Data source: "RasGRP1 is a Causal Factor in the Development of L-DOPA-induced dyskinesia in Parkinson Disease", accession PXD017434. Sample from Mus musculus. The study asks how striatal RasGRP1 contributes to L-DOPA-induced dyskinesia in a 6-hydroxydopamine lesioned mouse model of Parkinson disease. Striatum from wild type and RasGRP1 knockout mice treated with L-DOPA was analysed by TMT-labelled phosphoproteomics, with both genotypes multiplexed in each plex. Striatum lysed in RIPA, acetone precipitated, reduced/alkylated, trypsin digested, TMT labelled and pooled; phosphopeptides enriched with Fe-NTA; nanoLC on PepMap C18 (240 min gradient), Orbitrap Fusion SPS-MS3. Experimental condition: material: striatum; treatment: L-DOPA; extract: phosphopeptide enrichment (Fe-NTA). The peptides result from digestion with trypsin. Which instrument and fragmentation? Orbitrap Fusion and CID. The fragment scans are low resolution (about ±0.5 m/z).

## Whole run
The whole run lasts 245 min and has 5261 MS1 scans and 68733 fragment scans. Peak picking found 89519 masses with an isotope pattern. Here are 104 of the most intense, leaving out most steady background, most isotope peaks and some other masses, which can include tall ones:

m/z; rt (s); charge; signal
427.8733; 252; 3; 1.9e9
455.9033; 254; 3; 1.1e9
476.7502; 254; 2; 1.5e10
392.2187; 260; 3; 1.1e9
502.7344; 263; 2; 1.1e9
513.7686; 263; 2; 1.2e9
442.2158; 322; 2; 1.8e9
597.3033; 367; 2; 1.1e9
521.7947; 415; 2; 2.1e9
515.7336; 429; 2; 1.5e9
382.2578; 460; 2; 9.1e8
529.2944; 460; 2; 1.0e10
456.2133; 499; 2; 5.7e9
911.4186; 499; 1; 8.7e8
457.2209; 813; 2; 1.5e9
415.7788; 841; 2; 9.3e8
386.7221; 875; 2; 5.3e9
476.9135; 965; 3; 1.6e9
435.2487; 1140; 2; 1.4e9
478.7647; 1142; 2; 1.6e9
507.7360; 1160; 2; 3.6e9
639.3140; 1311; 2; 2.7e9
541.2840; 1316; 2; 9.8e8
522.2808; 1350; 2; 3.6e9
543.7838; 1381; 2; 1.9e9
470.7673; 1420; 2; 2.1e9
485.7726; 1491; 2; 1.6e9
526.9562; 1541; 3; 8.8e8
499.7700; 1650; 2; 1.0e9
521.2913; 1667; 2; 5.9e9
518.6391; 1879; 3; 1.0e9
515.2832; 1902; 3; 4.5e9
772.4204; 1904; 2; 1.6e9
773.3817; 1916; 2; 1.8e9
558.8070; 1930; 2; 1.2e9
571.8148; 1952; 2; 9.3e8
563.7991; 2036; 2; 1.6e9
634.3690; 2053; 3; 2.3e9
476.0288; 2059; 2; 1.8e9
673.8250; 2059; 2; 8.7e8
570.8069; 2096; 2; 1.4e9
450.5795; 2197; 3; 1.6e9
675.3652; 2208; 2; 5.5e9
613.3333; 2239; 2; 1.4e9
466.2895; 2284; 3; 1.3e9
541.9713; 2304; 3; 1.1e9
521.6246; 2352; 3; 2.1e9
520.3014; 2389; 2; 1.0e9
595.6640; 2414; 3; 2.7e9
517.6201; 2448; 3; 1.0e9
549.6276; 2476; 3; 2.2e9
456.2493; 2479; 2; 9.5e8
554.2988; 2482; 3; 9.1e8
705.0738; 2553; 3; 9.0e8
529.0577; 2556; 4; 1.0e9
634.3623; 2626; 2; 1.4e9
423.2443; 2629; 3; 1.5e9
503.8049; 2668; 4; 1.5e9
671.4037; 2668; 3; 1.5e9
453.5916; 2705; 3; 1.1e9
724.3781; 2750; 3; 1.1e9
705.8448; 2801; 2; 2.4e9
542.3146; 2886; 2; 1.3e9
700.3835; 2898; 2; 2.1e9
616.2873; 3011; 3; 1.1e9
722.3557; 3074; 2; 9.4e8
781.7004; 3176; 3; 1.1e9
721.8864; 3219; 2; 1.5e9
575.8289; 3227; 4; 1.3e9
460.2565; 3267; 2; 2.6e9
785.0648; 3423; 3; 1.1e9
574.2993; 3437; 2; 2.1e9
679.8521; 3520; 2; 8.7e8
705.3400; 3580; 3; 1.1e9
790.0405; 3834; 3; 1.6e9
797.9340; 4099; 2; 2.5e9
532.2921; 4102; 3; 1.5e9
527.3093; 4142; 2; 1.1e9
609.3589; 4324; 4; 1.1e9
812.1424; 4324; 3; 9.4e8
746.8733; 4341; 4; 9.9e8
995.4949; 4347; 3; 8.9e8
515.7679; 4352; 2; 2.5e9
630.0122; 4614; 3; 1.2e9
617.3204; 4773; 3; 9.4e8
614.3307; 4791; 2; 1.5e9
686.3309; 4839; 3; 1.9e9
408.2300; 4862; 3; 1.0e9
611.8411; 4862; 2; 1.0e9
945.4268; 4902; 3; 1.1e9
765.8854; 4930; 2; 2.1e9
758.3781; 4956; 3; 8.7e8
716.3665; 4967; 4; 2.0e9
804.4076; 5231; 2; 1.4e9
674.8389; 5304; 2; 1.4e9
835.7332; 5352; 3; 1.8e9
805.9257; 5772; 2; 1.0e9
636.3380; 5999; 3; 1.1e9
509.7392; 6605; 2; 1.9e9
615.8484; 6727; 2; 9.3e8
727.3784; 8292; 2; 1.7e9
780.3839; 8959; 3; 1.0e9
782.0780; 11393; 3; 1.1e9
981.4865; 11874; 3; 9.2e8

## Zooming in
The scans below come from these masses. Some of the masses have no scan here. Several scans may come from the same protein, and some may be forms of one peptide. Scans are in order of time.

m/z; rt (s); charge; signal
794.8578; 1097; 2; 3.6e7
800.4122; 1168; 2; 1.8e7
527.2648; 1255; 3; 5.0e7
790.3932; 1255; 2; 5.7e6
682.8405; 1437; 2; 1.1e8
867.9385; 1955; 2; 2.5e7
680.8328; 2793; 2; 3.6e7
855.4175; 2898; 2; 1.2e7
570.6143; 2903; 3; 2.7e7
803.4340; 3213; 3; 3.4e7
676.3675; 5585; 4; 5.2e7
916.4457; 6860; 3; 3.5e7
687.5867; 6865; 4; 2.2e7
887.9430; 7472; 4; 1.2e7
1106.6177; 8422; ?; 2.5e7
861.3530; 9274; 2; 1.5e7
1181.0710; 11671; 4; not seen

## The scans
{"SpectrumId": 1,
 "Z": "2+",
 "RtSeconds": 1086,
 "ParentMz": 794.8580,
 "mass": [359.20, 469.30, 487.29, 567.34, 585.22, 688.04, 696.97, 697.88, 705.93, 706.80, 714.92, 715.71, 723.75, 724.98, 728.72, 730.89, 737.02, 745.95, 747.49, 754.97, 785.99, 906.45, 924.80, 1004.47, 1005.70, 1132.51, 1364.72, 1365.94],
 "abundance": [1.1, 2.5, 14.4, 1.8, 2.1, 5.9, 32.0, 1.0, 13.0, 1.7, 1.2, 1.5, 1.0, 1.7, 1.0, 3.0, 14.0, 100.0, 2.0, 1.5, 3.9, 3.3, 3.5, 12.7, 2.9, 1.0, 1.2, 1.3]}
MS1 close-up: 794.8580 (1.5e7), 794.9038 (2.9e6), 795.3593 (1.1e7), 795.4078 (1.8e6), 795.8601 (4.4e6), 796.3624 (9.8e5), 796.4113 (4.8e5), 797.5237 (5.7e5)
Peak assignments: y3 (359.20) | y8 (1004.47) | b3 (585.22) | y8-H3PO4 (906.45) | b3-H3PO4 (487.29) | b8-H3PO4 (1132.51) | precursor-H3PO4++ (745.95) | precursor-H2O++ (785.99)
Ranked matches: {"[+229.1629]-SST[+79.9663]PPRQS[+79.9663]PSR": "very low, 30%", "[+229.1629]-S[+79.9663]STPPRQS[+79.9663]PSR": "very low, 20%", "[+229.1629]-SS[+79.9663]TPPRQS[+79.9663]PSR": "very low, 10%"}
Positional isomers that this scan does not fully resolve.

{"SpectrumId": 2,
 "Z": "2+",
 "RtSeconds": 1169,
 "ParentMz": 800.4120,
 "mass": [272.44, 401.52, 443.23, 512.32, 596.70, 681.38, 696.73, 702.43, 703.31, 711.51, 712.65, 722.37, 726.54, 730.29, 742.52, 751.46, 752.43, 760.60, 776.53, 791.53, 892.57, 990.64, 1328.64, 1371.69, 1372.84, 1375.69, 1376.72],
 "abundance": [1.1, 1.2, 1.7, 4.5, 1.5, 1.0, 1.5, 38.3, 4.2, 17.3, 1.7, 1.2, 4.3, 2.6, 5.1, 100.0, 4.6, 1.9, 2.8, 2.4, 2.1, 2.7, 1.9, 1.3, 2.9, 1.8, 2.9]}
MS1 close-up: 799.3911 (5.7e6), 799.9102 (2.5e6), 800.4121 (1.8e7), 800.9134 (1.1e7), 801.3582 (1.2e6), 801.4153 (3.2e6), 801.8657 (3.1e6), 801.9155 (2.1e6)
Peak assignments: y4 (726.54) | y6 (990.64) | b7 (1328.64) | y6-H3PO4 (892.57) | b3-H3PO4 (512.32) | b5-H3PO4 (776.53) | precursor-H3PO4++ (751.46) | precursor-H2O++ (791.53)
Ranked matches: {"[+229.1629]-GRS[+79.9663]PS[+79.9663]PK[+229.1629]PR": "medium, 70%"}

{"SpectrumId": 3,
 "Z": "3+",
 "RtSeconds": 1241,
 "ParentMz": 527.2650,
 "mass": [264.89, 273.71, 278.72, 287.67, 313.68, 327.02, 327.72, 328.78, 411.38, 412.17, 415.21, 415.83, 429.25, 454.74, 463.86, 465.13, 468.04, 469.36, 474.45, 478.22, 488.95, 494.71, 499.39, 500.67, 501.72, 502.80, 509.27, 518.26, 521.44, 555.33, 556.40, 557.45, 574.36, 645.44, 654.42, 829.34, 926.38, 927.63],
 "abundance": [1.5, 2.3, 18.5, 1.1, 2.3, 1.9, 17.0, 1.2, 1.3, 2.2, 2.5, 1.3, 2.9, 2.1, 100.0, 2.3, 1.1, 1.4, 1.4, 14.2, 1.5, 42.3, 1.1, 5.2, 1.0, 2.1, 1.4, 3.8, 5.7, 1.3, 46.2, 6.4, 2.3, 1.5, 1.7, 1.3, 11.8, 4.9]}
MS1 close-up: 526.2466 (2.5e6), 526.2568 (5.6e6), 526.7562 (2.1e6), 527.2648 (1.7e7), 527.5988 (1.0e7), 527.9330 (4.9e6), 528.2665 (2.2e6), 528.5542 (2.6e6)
Peak assignments: y5 (574.36) | y8++ (415.21) | y9 (926.38) | y9++ (463.86) | b3-H3PO4 (556.40) | b3-H3PO4++ (278.72) | precursor-H3PO4+++ (494.71) | precursor-H2O+++ (521.44) | b3-H3PO4 isotope (557.45)
Ranked matches: {"[+229.1629]-SRT[+79.9663]PPSAPSQSR": "low, 50%", "[+229.1629]-S[+79.9663]RTPPSAPSQSR": "low, 40%"}
Positional isomers that this scan does not fully resolve.

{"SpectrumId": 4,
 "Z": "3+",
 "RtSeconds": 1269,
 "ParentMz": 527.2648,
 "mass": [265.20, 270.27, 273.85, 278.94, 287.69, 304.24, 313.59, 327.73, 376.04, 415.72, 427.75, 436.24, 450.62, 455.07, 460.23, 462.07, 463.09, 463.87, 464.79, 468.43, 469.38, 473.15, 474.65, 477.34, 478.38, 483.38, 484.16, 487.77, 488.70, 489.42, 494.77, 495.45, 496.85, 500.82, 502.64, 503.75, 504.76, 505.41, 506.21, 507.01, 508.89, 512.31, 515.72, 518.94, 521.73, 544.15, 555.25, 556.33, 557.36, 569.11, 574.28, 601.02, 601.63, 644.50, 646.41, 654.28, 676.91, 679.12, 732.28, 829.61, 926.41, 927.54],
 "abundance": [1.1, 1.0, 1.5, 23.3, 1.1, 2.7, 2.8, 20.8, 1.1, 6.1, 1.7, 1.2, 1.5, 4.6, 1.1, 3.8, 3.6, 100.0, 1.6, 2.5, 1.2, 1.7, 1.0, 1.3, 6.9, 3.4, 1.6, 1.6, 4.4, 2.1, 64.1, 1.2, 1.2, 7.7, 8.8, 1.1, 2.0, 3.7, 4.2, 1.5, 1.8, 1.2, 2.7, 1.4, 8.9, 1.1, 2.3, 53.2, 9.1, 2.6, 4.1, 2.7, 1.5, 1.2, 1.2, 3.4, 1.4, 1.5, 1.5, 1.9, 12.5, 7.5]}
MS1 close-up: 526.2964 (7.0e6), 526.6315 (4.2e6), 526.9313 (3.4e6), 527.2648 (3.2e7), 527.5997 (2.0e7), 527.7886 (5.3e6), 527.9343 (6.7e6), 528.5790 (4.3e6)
Peak assignments: y5 (574.28) | y9 (926.41) | y9++ (463.87) | b6++ (468.43) | y10-H3PO4++ (505.41) | b3-H3PO4 (556.33) | b3-H3PO4++ (278.94) | precursor-H3PO4+++ (494.77) | b3-H3PO4 isotope (557.36) | y9 isotope (927.54)
Ranked matches: {"[+229.1629]-SRT[+79.9663]PPSAPSQSR": "fairly high, 90%"}

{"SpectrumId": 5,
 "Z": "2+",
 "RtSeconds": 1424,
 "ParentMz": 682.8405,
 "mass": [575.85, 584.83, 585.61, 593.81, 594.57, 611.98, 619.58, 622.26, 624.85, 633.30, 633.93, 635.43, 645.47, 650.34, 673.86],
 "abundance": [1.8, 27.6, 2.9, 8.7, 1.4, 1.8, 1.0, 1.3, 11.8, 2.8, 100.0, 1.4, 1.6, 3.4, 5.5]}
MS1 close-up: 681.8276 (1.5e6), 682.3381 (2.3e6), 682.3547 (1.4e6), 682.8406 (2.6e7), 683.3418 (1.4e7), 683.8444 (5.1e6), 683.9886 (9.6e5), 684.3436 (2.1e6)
Peak assignments: b3-H3PO4 (622.26) | precursor-H3PO4++ (633.93) | precursor-H2O++ (673.86)
Ranked matches: {"[+229.1629]-S[+79.9663]RS[+79.9663]PATK[+229.1629]": "low, 60%"}

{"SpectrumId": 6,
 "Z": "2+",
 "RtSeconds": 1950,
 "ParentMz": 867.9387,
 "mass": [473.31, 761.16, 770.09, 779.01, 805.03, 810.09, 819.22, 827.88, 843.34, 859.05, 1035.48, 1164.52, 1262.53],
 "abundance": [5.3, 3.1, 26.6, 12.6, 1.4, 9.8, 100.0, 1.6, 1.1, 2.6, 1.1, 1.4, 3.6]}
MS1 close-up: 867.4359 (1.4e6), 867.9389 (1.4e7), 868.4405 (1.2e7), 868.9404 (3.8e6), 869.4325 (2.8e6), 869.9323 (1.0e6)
Peak assignments: y2 (473.31) | b8 (1262.53) | b7-H3PO4 (1035.48) | b8-H3PO4 (1164.52) | precursor-H3PO4++ (819.22) | precursor-H2O++ (859.05)
Ranked matches: {"[+229.1629]-RGS[+79.9663]RSS[+79.9663]IEPK[+229.1629]": "very low, 20%", "[+229.1629]-RGSRS[+79.9663]S[+79.9663]IEPK[+229.1629]": "very low, 20%", "[+229.1629]-RGS[+79.9663]RS[+79.9663]SIEPK[+229.1629]": "very low, 20%"}
Positional isomers that this scan does not fully resolve.

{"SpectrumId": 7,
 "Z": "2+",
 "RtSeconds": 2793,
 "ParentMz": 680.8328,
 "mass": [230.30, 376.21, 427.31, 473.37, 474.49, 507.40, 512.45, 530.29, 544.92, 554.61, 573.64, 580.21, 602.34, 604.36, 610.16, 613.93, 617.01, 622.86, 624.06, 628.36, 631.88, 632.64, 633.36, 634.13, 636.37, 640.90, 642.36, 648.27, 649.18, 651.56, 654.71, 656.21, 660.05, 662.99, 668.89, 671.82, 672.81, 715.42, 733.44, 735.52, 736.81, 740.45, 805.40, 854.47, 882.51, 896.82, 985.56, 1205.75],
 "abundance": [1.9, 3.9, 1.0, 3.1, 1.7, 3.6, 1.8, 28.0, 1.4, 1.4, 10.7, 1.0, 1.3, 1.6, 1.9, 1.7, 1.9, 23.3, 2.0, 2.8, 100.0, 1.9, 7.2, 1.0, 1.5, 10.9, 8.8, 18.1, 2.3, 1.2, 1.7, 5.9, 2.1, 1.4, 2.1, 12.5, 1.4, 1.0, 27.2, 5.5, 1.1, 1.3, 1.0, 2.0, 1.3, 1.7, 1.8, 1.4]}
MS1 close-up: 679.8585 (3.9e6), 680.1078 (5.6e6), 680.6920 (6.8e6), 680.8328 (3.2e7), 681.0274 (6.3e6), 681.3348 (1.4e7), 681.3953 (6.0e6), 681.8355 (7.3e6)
Peak assignments: y1 (376.21) | y2 (507.40) | y4 (733.44) | b4 (628.36) | b4-H3PO4 (530.29) | precursor-H3PO4++ (631.88) | precursor-H2O++ (671.82)
Ranked matches: {"[+229.1629]-SGSS[+79.9663]PEMK[+229.1629]": "medium, 80%", "[+229.1629]-SGS[+79.9663]SPEMK[+229.1629]": "very low, 10%", "[+229.1629]-S[+79.9663]GSSPEMK[+229.1629]": "very low, 10%"}
Positional isomers that this scan does not fully resolve.

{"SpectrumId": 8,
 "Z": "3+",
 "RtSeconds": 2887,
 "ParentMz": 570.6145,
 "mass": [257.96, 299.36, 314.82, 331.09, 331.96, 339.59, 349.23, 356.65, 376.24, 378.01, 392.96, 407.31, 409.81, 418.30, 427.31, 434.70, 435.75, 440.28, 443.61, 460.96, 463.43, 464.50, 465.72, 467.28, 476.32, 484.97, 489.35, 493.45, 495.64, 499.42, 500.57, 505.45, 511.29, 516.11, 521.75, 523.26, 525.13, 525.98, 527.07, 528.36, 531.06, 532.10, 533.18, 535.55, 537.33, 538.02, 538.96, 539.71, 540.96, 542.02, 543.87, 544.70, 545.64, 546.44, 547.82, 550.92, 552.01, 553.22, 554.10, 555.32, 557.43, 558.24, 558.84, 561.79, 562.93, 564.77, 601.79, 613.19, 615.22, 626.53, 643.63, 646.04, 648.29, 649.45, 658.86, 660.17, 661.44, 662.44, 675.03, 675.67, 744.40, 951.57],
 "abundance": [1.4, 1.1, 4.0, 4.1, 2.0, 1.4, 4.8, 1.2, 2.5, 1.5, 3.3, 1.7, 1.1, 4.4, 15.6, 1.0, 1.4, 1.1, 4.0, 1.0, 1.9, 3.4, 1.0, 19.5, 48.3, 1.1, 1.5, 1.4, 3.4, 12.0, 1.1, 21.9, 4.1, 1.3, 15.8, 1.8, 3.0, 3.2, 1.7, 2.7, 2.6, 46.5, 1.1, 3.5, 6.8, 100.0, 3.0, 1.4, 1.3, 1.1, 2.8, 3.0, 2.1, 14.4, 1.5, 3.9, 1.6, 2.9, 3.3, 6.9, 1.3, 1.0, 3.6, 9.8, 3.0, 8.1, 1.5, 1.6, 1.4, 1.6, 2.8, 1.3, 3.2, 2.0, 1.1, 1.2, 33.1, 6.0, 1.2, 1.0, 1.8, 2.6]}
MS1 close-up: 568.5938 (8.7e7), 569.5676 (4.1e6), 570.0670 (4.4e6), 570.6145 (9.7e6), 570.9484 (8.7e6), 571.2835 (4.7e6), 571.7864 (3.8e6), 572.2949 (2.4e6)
Peak assignments: y1 (376.24) | y4 (661.44) | y3-H2O (546.44) | b4-H3PO4++ (349.23) | b5-H3PO4++ (392.96) | b6-H3PO4 (951.57) | b6-H3PO4++ (476.32) | precursor-H3PO4+++ (538.02) | y4 isotope (662.44)
Ranked matches: {"[+229.1629]-REIS[+79.9663]SS[+79.9663]PTSK[+229.1629]": "fairly high, 85%", "[+229.1629]-REIS[+79.9663]S[+79.9663]SPTSK[+229.1629]": "very low, 5%", "[+229.1629]-REISS[+79.9663]S[+79.9663]PTSK[+229.1629]": "very low, 5%"}
Positional isomers that this scan does not fully resolve.

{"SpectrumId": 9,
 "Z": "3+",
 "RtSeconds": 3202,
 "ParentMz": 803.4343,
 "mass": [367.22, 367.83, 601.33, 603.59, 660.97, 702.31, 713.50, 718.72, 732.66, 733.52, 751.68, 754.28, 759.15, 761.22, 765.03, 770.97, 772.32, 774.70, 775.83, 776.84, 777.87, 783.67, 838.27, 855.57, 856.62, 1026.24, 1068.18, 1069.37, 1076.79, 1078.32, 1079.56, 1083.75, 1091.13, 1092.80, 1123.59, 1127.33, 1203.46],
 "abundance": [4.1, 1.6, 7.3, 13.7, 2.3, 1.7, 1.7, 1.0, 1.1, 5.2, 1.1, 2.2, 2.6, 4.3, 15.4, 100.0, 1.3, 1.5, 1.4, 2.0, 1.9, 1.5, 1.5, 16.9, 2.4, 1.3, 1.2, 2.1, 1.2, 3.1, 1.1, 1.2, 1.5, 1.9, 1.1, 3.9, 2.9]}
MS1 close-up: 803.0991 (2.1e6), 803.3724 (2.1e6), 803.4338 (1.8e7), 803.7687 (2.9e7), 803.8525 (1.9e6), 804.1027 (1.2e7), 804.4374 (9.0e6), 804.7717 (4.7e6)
Peak assignments: y2 (733.52) | y2++ (367.22) | y4++ (603.59) | y5++ (660.97) | y8++ (855.57) | b8 (1203.46) | b4-H3PO4 (601.33) | precursor-H3PO4+++ (770.97)
Ranked matches: {"[+229.1629]-QSSS[+79.9663]PYEDK[+229.1629]DK[+229.1629]K[+229.1629]": "medium, 70%", "[+229.1629]-QS[+79.9663]SSPYEDK[+229.1629]DK[+229.1629]K[+229.1629]": "very low, 10%", "[+229.1629]-QSS[+79.9663]SPYEDK[+229.1629]DK[+229.1629]K[+229.1629]": "very low, 10%"}
Positional isomers that this scan does not fully resolve.

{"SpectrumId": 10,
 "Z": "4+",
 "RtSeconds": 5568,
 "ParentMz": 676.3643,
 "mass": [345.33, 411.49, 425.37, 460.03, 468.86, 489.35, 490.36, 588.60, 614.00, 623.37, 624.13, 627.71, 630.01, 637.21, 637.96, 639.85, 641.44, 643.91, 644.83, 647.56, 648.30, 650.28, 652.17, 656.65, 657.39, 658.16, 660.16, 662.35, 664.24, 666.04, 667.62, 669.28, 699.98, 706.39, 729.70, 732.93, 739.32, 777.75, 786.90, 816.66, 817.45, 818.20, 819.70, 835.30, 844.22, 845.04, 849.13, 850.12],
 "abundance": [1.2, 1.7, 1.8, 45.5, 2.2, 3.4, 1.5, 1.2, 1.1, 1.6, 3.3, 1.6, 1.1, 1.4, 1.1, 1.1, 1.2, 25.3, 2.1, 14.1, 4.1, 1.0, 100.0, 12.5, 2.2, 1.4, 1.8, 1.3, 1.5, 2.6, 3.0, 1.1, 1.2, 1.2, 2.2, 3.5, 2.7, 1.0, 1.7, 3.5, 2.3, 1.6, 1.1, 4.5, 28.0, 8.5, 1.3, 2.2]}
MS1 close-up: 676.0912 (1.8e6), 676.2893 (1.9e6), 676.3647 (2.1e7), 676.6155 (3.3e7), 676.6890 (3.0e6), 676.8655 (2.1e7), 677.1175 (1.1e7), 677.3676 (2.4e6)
Peak assignments: y2 (489.35) | y13++ (844.22) | b8++ (729.70) | b4-H3PO4++ (460.03) | precursor-H3PO4++++ (652.17) | y2 isotope (490.36)
Ranked matches: {"[+229.1629]-DK[+229.1629]FS[+79.9663]PTQDRPESSTVLK[+229.1629]": "very low, 35%", "[+229.1629]-DK[+229.1629]FSPTQDRPES[+79.9663]STVLK[+229.1629]": "very low, 20%", "[+229.1629]-DK[+229.1629]FSPTQDRPESS[+79.9663]TVLK[+229.1629]": "very low, 20%", "[+229.1629]-DK[+229.1629]FSPTQDRPESST[+79.9663]VLK[+229.1629]": "very low, 10%"}
Positional isomers that this scan does not fully resolve.

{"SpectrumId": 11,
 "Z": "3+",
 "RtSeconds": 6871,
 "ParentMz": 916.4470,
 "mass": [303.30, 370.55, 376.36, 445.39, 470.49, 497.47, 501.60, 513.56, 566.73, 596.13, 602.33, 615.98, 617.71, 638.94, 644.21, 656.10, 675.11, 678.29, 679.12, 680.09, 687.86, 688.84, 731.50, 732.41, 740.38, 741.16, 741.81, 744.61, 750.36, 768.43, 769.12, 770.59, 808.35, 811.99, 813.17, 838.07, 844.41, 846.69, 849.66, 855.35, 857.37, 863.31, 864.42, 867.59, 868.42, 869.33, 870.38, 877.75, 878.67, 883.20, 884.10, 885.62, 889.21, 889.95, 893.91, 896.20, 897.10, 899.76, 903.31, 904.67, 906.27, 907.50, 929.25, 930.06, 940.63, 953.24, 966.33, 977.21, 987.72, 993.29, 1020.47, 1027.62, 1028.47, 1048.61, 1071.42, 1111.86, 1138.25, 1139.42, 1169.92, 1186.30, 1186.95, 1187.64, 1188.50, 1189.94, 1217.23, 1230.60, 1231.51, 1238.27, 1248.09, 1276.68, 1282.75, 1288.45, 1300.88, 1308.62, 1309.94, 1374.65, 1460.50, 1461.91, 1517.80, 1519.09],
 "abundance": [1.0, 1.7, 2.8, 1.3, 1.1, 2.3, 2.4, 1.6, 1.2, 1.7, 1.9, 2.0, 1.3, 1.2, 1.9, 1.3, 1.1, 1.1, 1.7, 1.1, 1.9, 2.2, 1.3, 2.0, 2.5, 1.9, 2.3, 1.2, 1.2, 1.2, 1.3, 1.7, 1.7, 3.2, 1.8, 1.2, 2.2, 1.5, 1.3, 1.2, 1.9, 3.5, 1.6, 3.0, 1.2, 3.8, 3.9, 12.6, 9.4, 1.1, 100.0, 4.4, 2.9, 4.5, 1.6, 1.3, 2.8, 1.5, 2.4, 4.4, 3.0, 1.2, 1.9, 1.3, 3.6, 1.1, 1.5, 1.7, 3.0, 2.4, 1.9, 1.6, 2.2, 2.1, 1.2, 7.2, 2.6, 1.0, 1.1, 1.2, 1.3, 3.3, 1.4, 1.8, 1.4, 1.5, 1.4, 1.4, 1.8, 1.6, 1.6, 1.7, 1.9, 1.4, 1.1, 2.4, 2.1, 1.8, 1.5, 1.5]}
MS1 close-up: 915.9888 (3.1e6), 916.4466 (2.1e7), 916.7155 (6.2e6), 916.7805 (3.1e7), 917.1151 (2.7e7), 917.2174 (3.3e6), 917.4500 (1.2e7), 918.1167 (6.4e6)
Peak assignments: y1 (376.36) | y10 (1374.65) | y13++ (904.67) | b10 (1187.64) | y12-H3PO4++ (811.99) | precursor-H3PO4+++ (884.10) | b10 isotope (1188.50)
Ranked matches: {"[+229.1629]-AAETPAVASC[+57.0215]WSGPQVS[+79.9663]PEHK[+229.1629]": "high, 99%"}

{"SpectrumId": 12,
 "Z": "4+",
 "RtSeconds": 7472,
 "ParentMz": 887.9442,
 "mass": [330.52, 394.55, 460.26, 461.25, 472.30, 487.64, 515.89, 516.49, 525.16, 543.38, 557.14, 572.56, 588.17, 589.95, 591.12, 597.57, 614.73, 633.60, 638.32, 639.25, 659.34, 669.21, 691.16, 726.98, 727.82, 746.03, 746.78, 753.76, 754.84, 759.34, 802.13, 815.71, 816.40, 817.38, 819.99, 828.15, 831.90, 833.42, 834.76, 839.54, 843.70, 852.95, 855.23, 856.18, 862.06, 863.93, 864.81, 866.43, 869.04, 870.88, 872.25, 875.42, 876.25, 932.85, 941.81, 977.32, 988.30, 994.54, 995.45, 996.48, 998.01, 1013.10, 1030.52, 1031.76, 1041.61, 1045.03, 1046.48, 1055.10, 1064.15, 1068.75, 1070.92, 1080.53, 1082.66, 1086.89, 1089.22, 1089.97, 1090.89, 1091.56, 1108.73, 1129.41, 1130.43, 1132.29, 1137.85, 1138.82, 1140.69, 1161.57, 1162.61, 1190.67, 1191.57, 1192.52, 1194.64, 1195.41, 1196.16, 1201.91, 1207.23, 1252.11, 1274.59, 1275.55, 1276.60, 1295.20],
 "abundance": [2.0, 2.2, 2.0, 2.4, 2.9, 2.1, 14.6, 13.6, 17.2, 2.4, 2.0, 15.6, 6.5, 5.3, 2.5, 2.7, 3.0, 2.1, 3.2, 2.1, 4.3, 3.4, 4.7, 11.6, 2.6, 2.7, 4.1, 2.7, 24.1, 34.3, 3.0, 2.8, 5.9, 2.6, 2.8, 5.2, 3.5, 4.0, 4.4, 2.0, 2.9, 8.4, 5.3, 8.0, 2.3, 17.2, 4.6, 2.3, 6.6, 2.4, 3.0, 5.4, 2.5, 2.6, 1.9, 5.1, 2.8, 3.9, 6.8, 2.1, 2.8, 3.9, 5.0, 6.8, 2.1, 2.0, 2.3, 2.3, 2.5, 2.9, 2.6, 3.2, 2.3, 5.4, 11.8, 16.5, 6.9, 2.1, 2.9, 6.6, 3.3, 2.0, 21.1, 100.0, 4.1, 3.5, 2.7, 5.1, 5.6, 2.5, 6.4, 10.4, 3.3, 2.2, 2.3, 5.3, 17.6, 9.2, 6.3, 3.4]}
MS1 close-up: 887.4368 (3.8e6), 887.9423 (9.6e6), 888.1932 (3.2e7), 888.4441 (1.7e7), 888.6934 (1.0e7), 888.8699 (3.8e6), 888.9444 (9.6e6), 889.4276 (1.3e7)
Peak assignments: y9 (994.54) | y11 (1190.67) | y19++ (1089.97) | y19+++ (726.98) | y20++ (1137.85) | y20+++ (759.34) | b2 (460.26) | b4 (659.34) | b6 (833.42) | b9 (1161.57) | b10 (1274.59) | b9 isotope (1162.61) | b10 isotope (1275.55)
Ranked matches: {"[+229.1629]-MVQASSQSLLPPAQDRPRS[+79.9663]PVPSAFSDQSR": "medium, 80%"}

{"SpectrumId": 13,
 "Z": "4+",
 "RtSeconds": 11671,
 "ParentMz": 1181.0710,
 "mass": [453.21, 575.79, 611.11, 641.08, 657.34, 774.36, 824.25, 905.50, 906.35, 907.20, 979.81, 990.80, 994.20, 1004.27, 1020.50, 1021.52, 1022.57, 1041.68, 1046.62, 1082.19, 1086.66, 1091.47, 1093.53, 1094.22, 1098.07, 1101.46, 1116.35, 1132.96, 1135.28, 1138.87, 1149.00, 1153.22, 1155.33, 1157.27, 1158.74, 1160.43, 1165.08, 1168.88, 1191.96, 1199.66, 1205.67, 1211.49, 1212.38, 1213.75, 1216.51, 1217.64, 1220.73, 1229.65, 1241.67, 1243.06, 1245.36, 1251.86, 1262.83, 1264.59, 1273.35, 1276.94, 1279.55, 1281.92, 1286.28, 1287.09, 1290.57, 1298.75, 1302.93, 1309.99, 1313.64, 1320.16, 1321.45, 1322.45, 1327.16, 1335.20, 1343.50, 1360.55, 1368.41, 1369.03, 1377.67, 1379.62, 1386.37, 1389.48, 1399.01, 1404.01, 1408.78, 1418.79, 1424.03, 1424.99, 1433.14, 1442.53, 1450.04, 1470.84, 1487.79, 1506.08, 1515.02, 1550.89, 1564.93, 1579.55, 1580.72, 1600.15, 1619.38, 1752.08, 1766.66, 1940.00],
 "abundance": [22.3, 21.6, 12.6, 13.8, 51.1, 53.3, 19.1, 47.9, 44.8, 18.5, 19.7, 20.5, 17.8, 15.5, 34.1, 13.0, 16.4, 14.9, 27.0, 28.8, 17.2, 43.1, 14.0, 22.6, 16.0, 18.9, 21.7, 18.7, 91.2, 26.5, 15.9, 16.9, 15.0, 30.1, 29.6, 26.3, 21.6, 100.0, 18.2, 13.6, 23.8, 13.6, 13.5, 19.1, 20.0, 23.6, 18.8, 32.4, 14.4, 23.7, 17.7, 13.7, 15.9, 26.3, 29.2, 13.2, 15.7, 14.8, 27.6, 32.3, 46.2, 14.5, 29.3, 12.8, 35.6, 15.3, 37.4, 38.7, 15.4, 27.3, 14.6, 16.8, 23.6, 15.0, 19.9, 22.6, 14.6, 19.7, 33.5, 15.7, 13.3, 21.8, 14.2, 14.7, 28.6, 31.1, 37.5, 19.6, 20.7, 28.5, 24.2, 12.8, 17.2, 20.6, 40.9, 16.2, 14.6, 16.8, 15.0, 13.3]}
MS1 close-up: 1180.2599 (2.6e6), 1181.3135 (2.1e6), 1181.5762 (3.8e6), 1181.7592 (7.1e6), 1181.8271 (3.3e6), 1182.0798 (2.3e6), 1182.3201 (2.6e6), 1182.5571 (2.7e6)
Peak assignments: y6 (905.50) | y6++ (453.21) | y7 (1020.50) | y8 (1091.47) | y9 (1220.73) | y10 (1321.45) | b12 (1418.79) | b20++ (1320.16) | b21++ (1377.67) | b23++ (1450.04) | b13-H3PO4 (1487.79) | y7 isotope (1021.52) | y10 isotope (1322.45)
Ranked matches: {"[+229.1629]-NSGPVSEVNTGFS[+79.9663]PEVK[+229.1629]EELN[+0.9840]GSFLNQTEADPSVDMK[+229.1629]": "very low, 35%", "[+229.1629]-N[+0.9840]SGPVSEVNTGFS[+79.9663]PEVK[+229.1629]EELNGSFLNQTEADPSVDMK[+229.1629]": "very low, 5%"}

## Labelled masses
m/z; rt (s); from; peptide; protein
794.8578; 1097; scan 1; [+229.1629]-SST[+79.9663]PPRQS[+79.9663]PSR (only a guess); Srrm2, if the peptide is right
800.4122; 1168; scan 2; [+229.1629]-GRS[+79.9663]PS[+79.9663]PK[+229.1629]PR (uncertain); Srrm2, if the peptide is right
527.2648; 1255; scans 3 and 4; [+229.1629]-SRT[+79.9663]PPSAPSQSR; Srrm2
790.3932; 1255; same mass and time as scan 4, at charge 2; [+229.1629]-SRT[+79.9663]PPSAPSQSR; Srrm2
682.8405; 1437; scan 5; [+229.1629]-S[+79.9663]RS[+79.9663]PATK[+229.1629] (uncertain); Srrm2, if the peptide is right
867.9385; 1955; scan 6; [+229.1629]-RGS[+79.9663]RSS[+79.9663]IEPK[+229.1629] (only a guess); Srrm2, if the peptide is right
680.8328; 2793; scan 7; [+229.1629]-SGSS[+79.9663]PEMK[+229.1629] (site uncertain); Srrm2
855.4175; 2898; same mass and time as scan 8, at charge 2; [+229.1629]-REIS[+79.9663]SS[+79.9663]PTSK[+229.1629] (site uncertain); Srrm2
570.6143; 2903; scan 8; [+229.1629]-REIS[+79.9663]SS[+79.9663]PTSK[+229.1629] (site uncertain); Srrm2
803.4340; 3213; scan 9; [+229.1629]-QSSS[+79.9663]PYEDK[+229.1629]DK[+229.1629]K[+229.1629] (site uncertain); Srrm2
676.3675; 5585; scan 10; [+229.1629]-DK[+229.1629]FS[+79.9663]PTQDRPESSTVLK[+229.1629] (site uncertain); Srrm2
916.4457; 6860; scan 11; [+229.1629]-AAETPAVASC[+57.0215]WSGPQVS[+79.9663]PEHK[+229.1629]; Srrm2
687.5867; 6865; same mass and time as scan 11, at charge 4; [+229.1629]-AAETPAVASC[+57.0215]WSGPQVS[+79.9663]PEHK[+229.1629]; Srrm2
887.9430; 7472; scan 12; [+229.1629]-MVQASSQSLLPPAQDRPRS[+79.9663]PVPSAFSDQSR (uncertain); Srrm2, if the peptide is right
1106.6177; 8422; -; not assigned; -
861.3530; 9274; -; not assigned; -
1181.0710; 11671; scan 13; [+229.1629]-NSGPVSEVNTGFS[+79.9663]PEVK[+229.1629]EELN[+0.9840]GSFLNQTEADPSVDMK[+229.1629] (only a guess); Srrm2, if the peptide is right

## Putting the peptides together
- Scans 3, 4, 7, 8, 9, 10 and 11: 6 peptides of Serine/arginine repetitive matrix protein 2 (Srrm2, Q8BTI8). These scans cover residues 330-341, 449-458, 1148-1164, 1253-1273, 1554-1561 and 2360-2371 of its 2703 residues. Scans 1, 2, 5, 6, 12 and 13 may belong here too.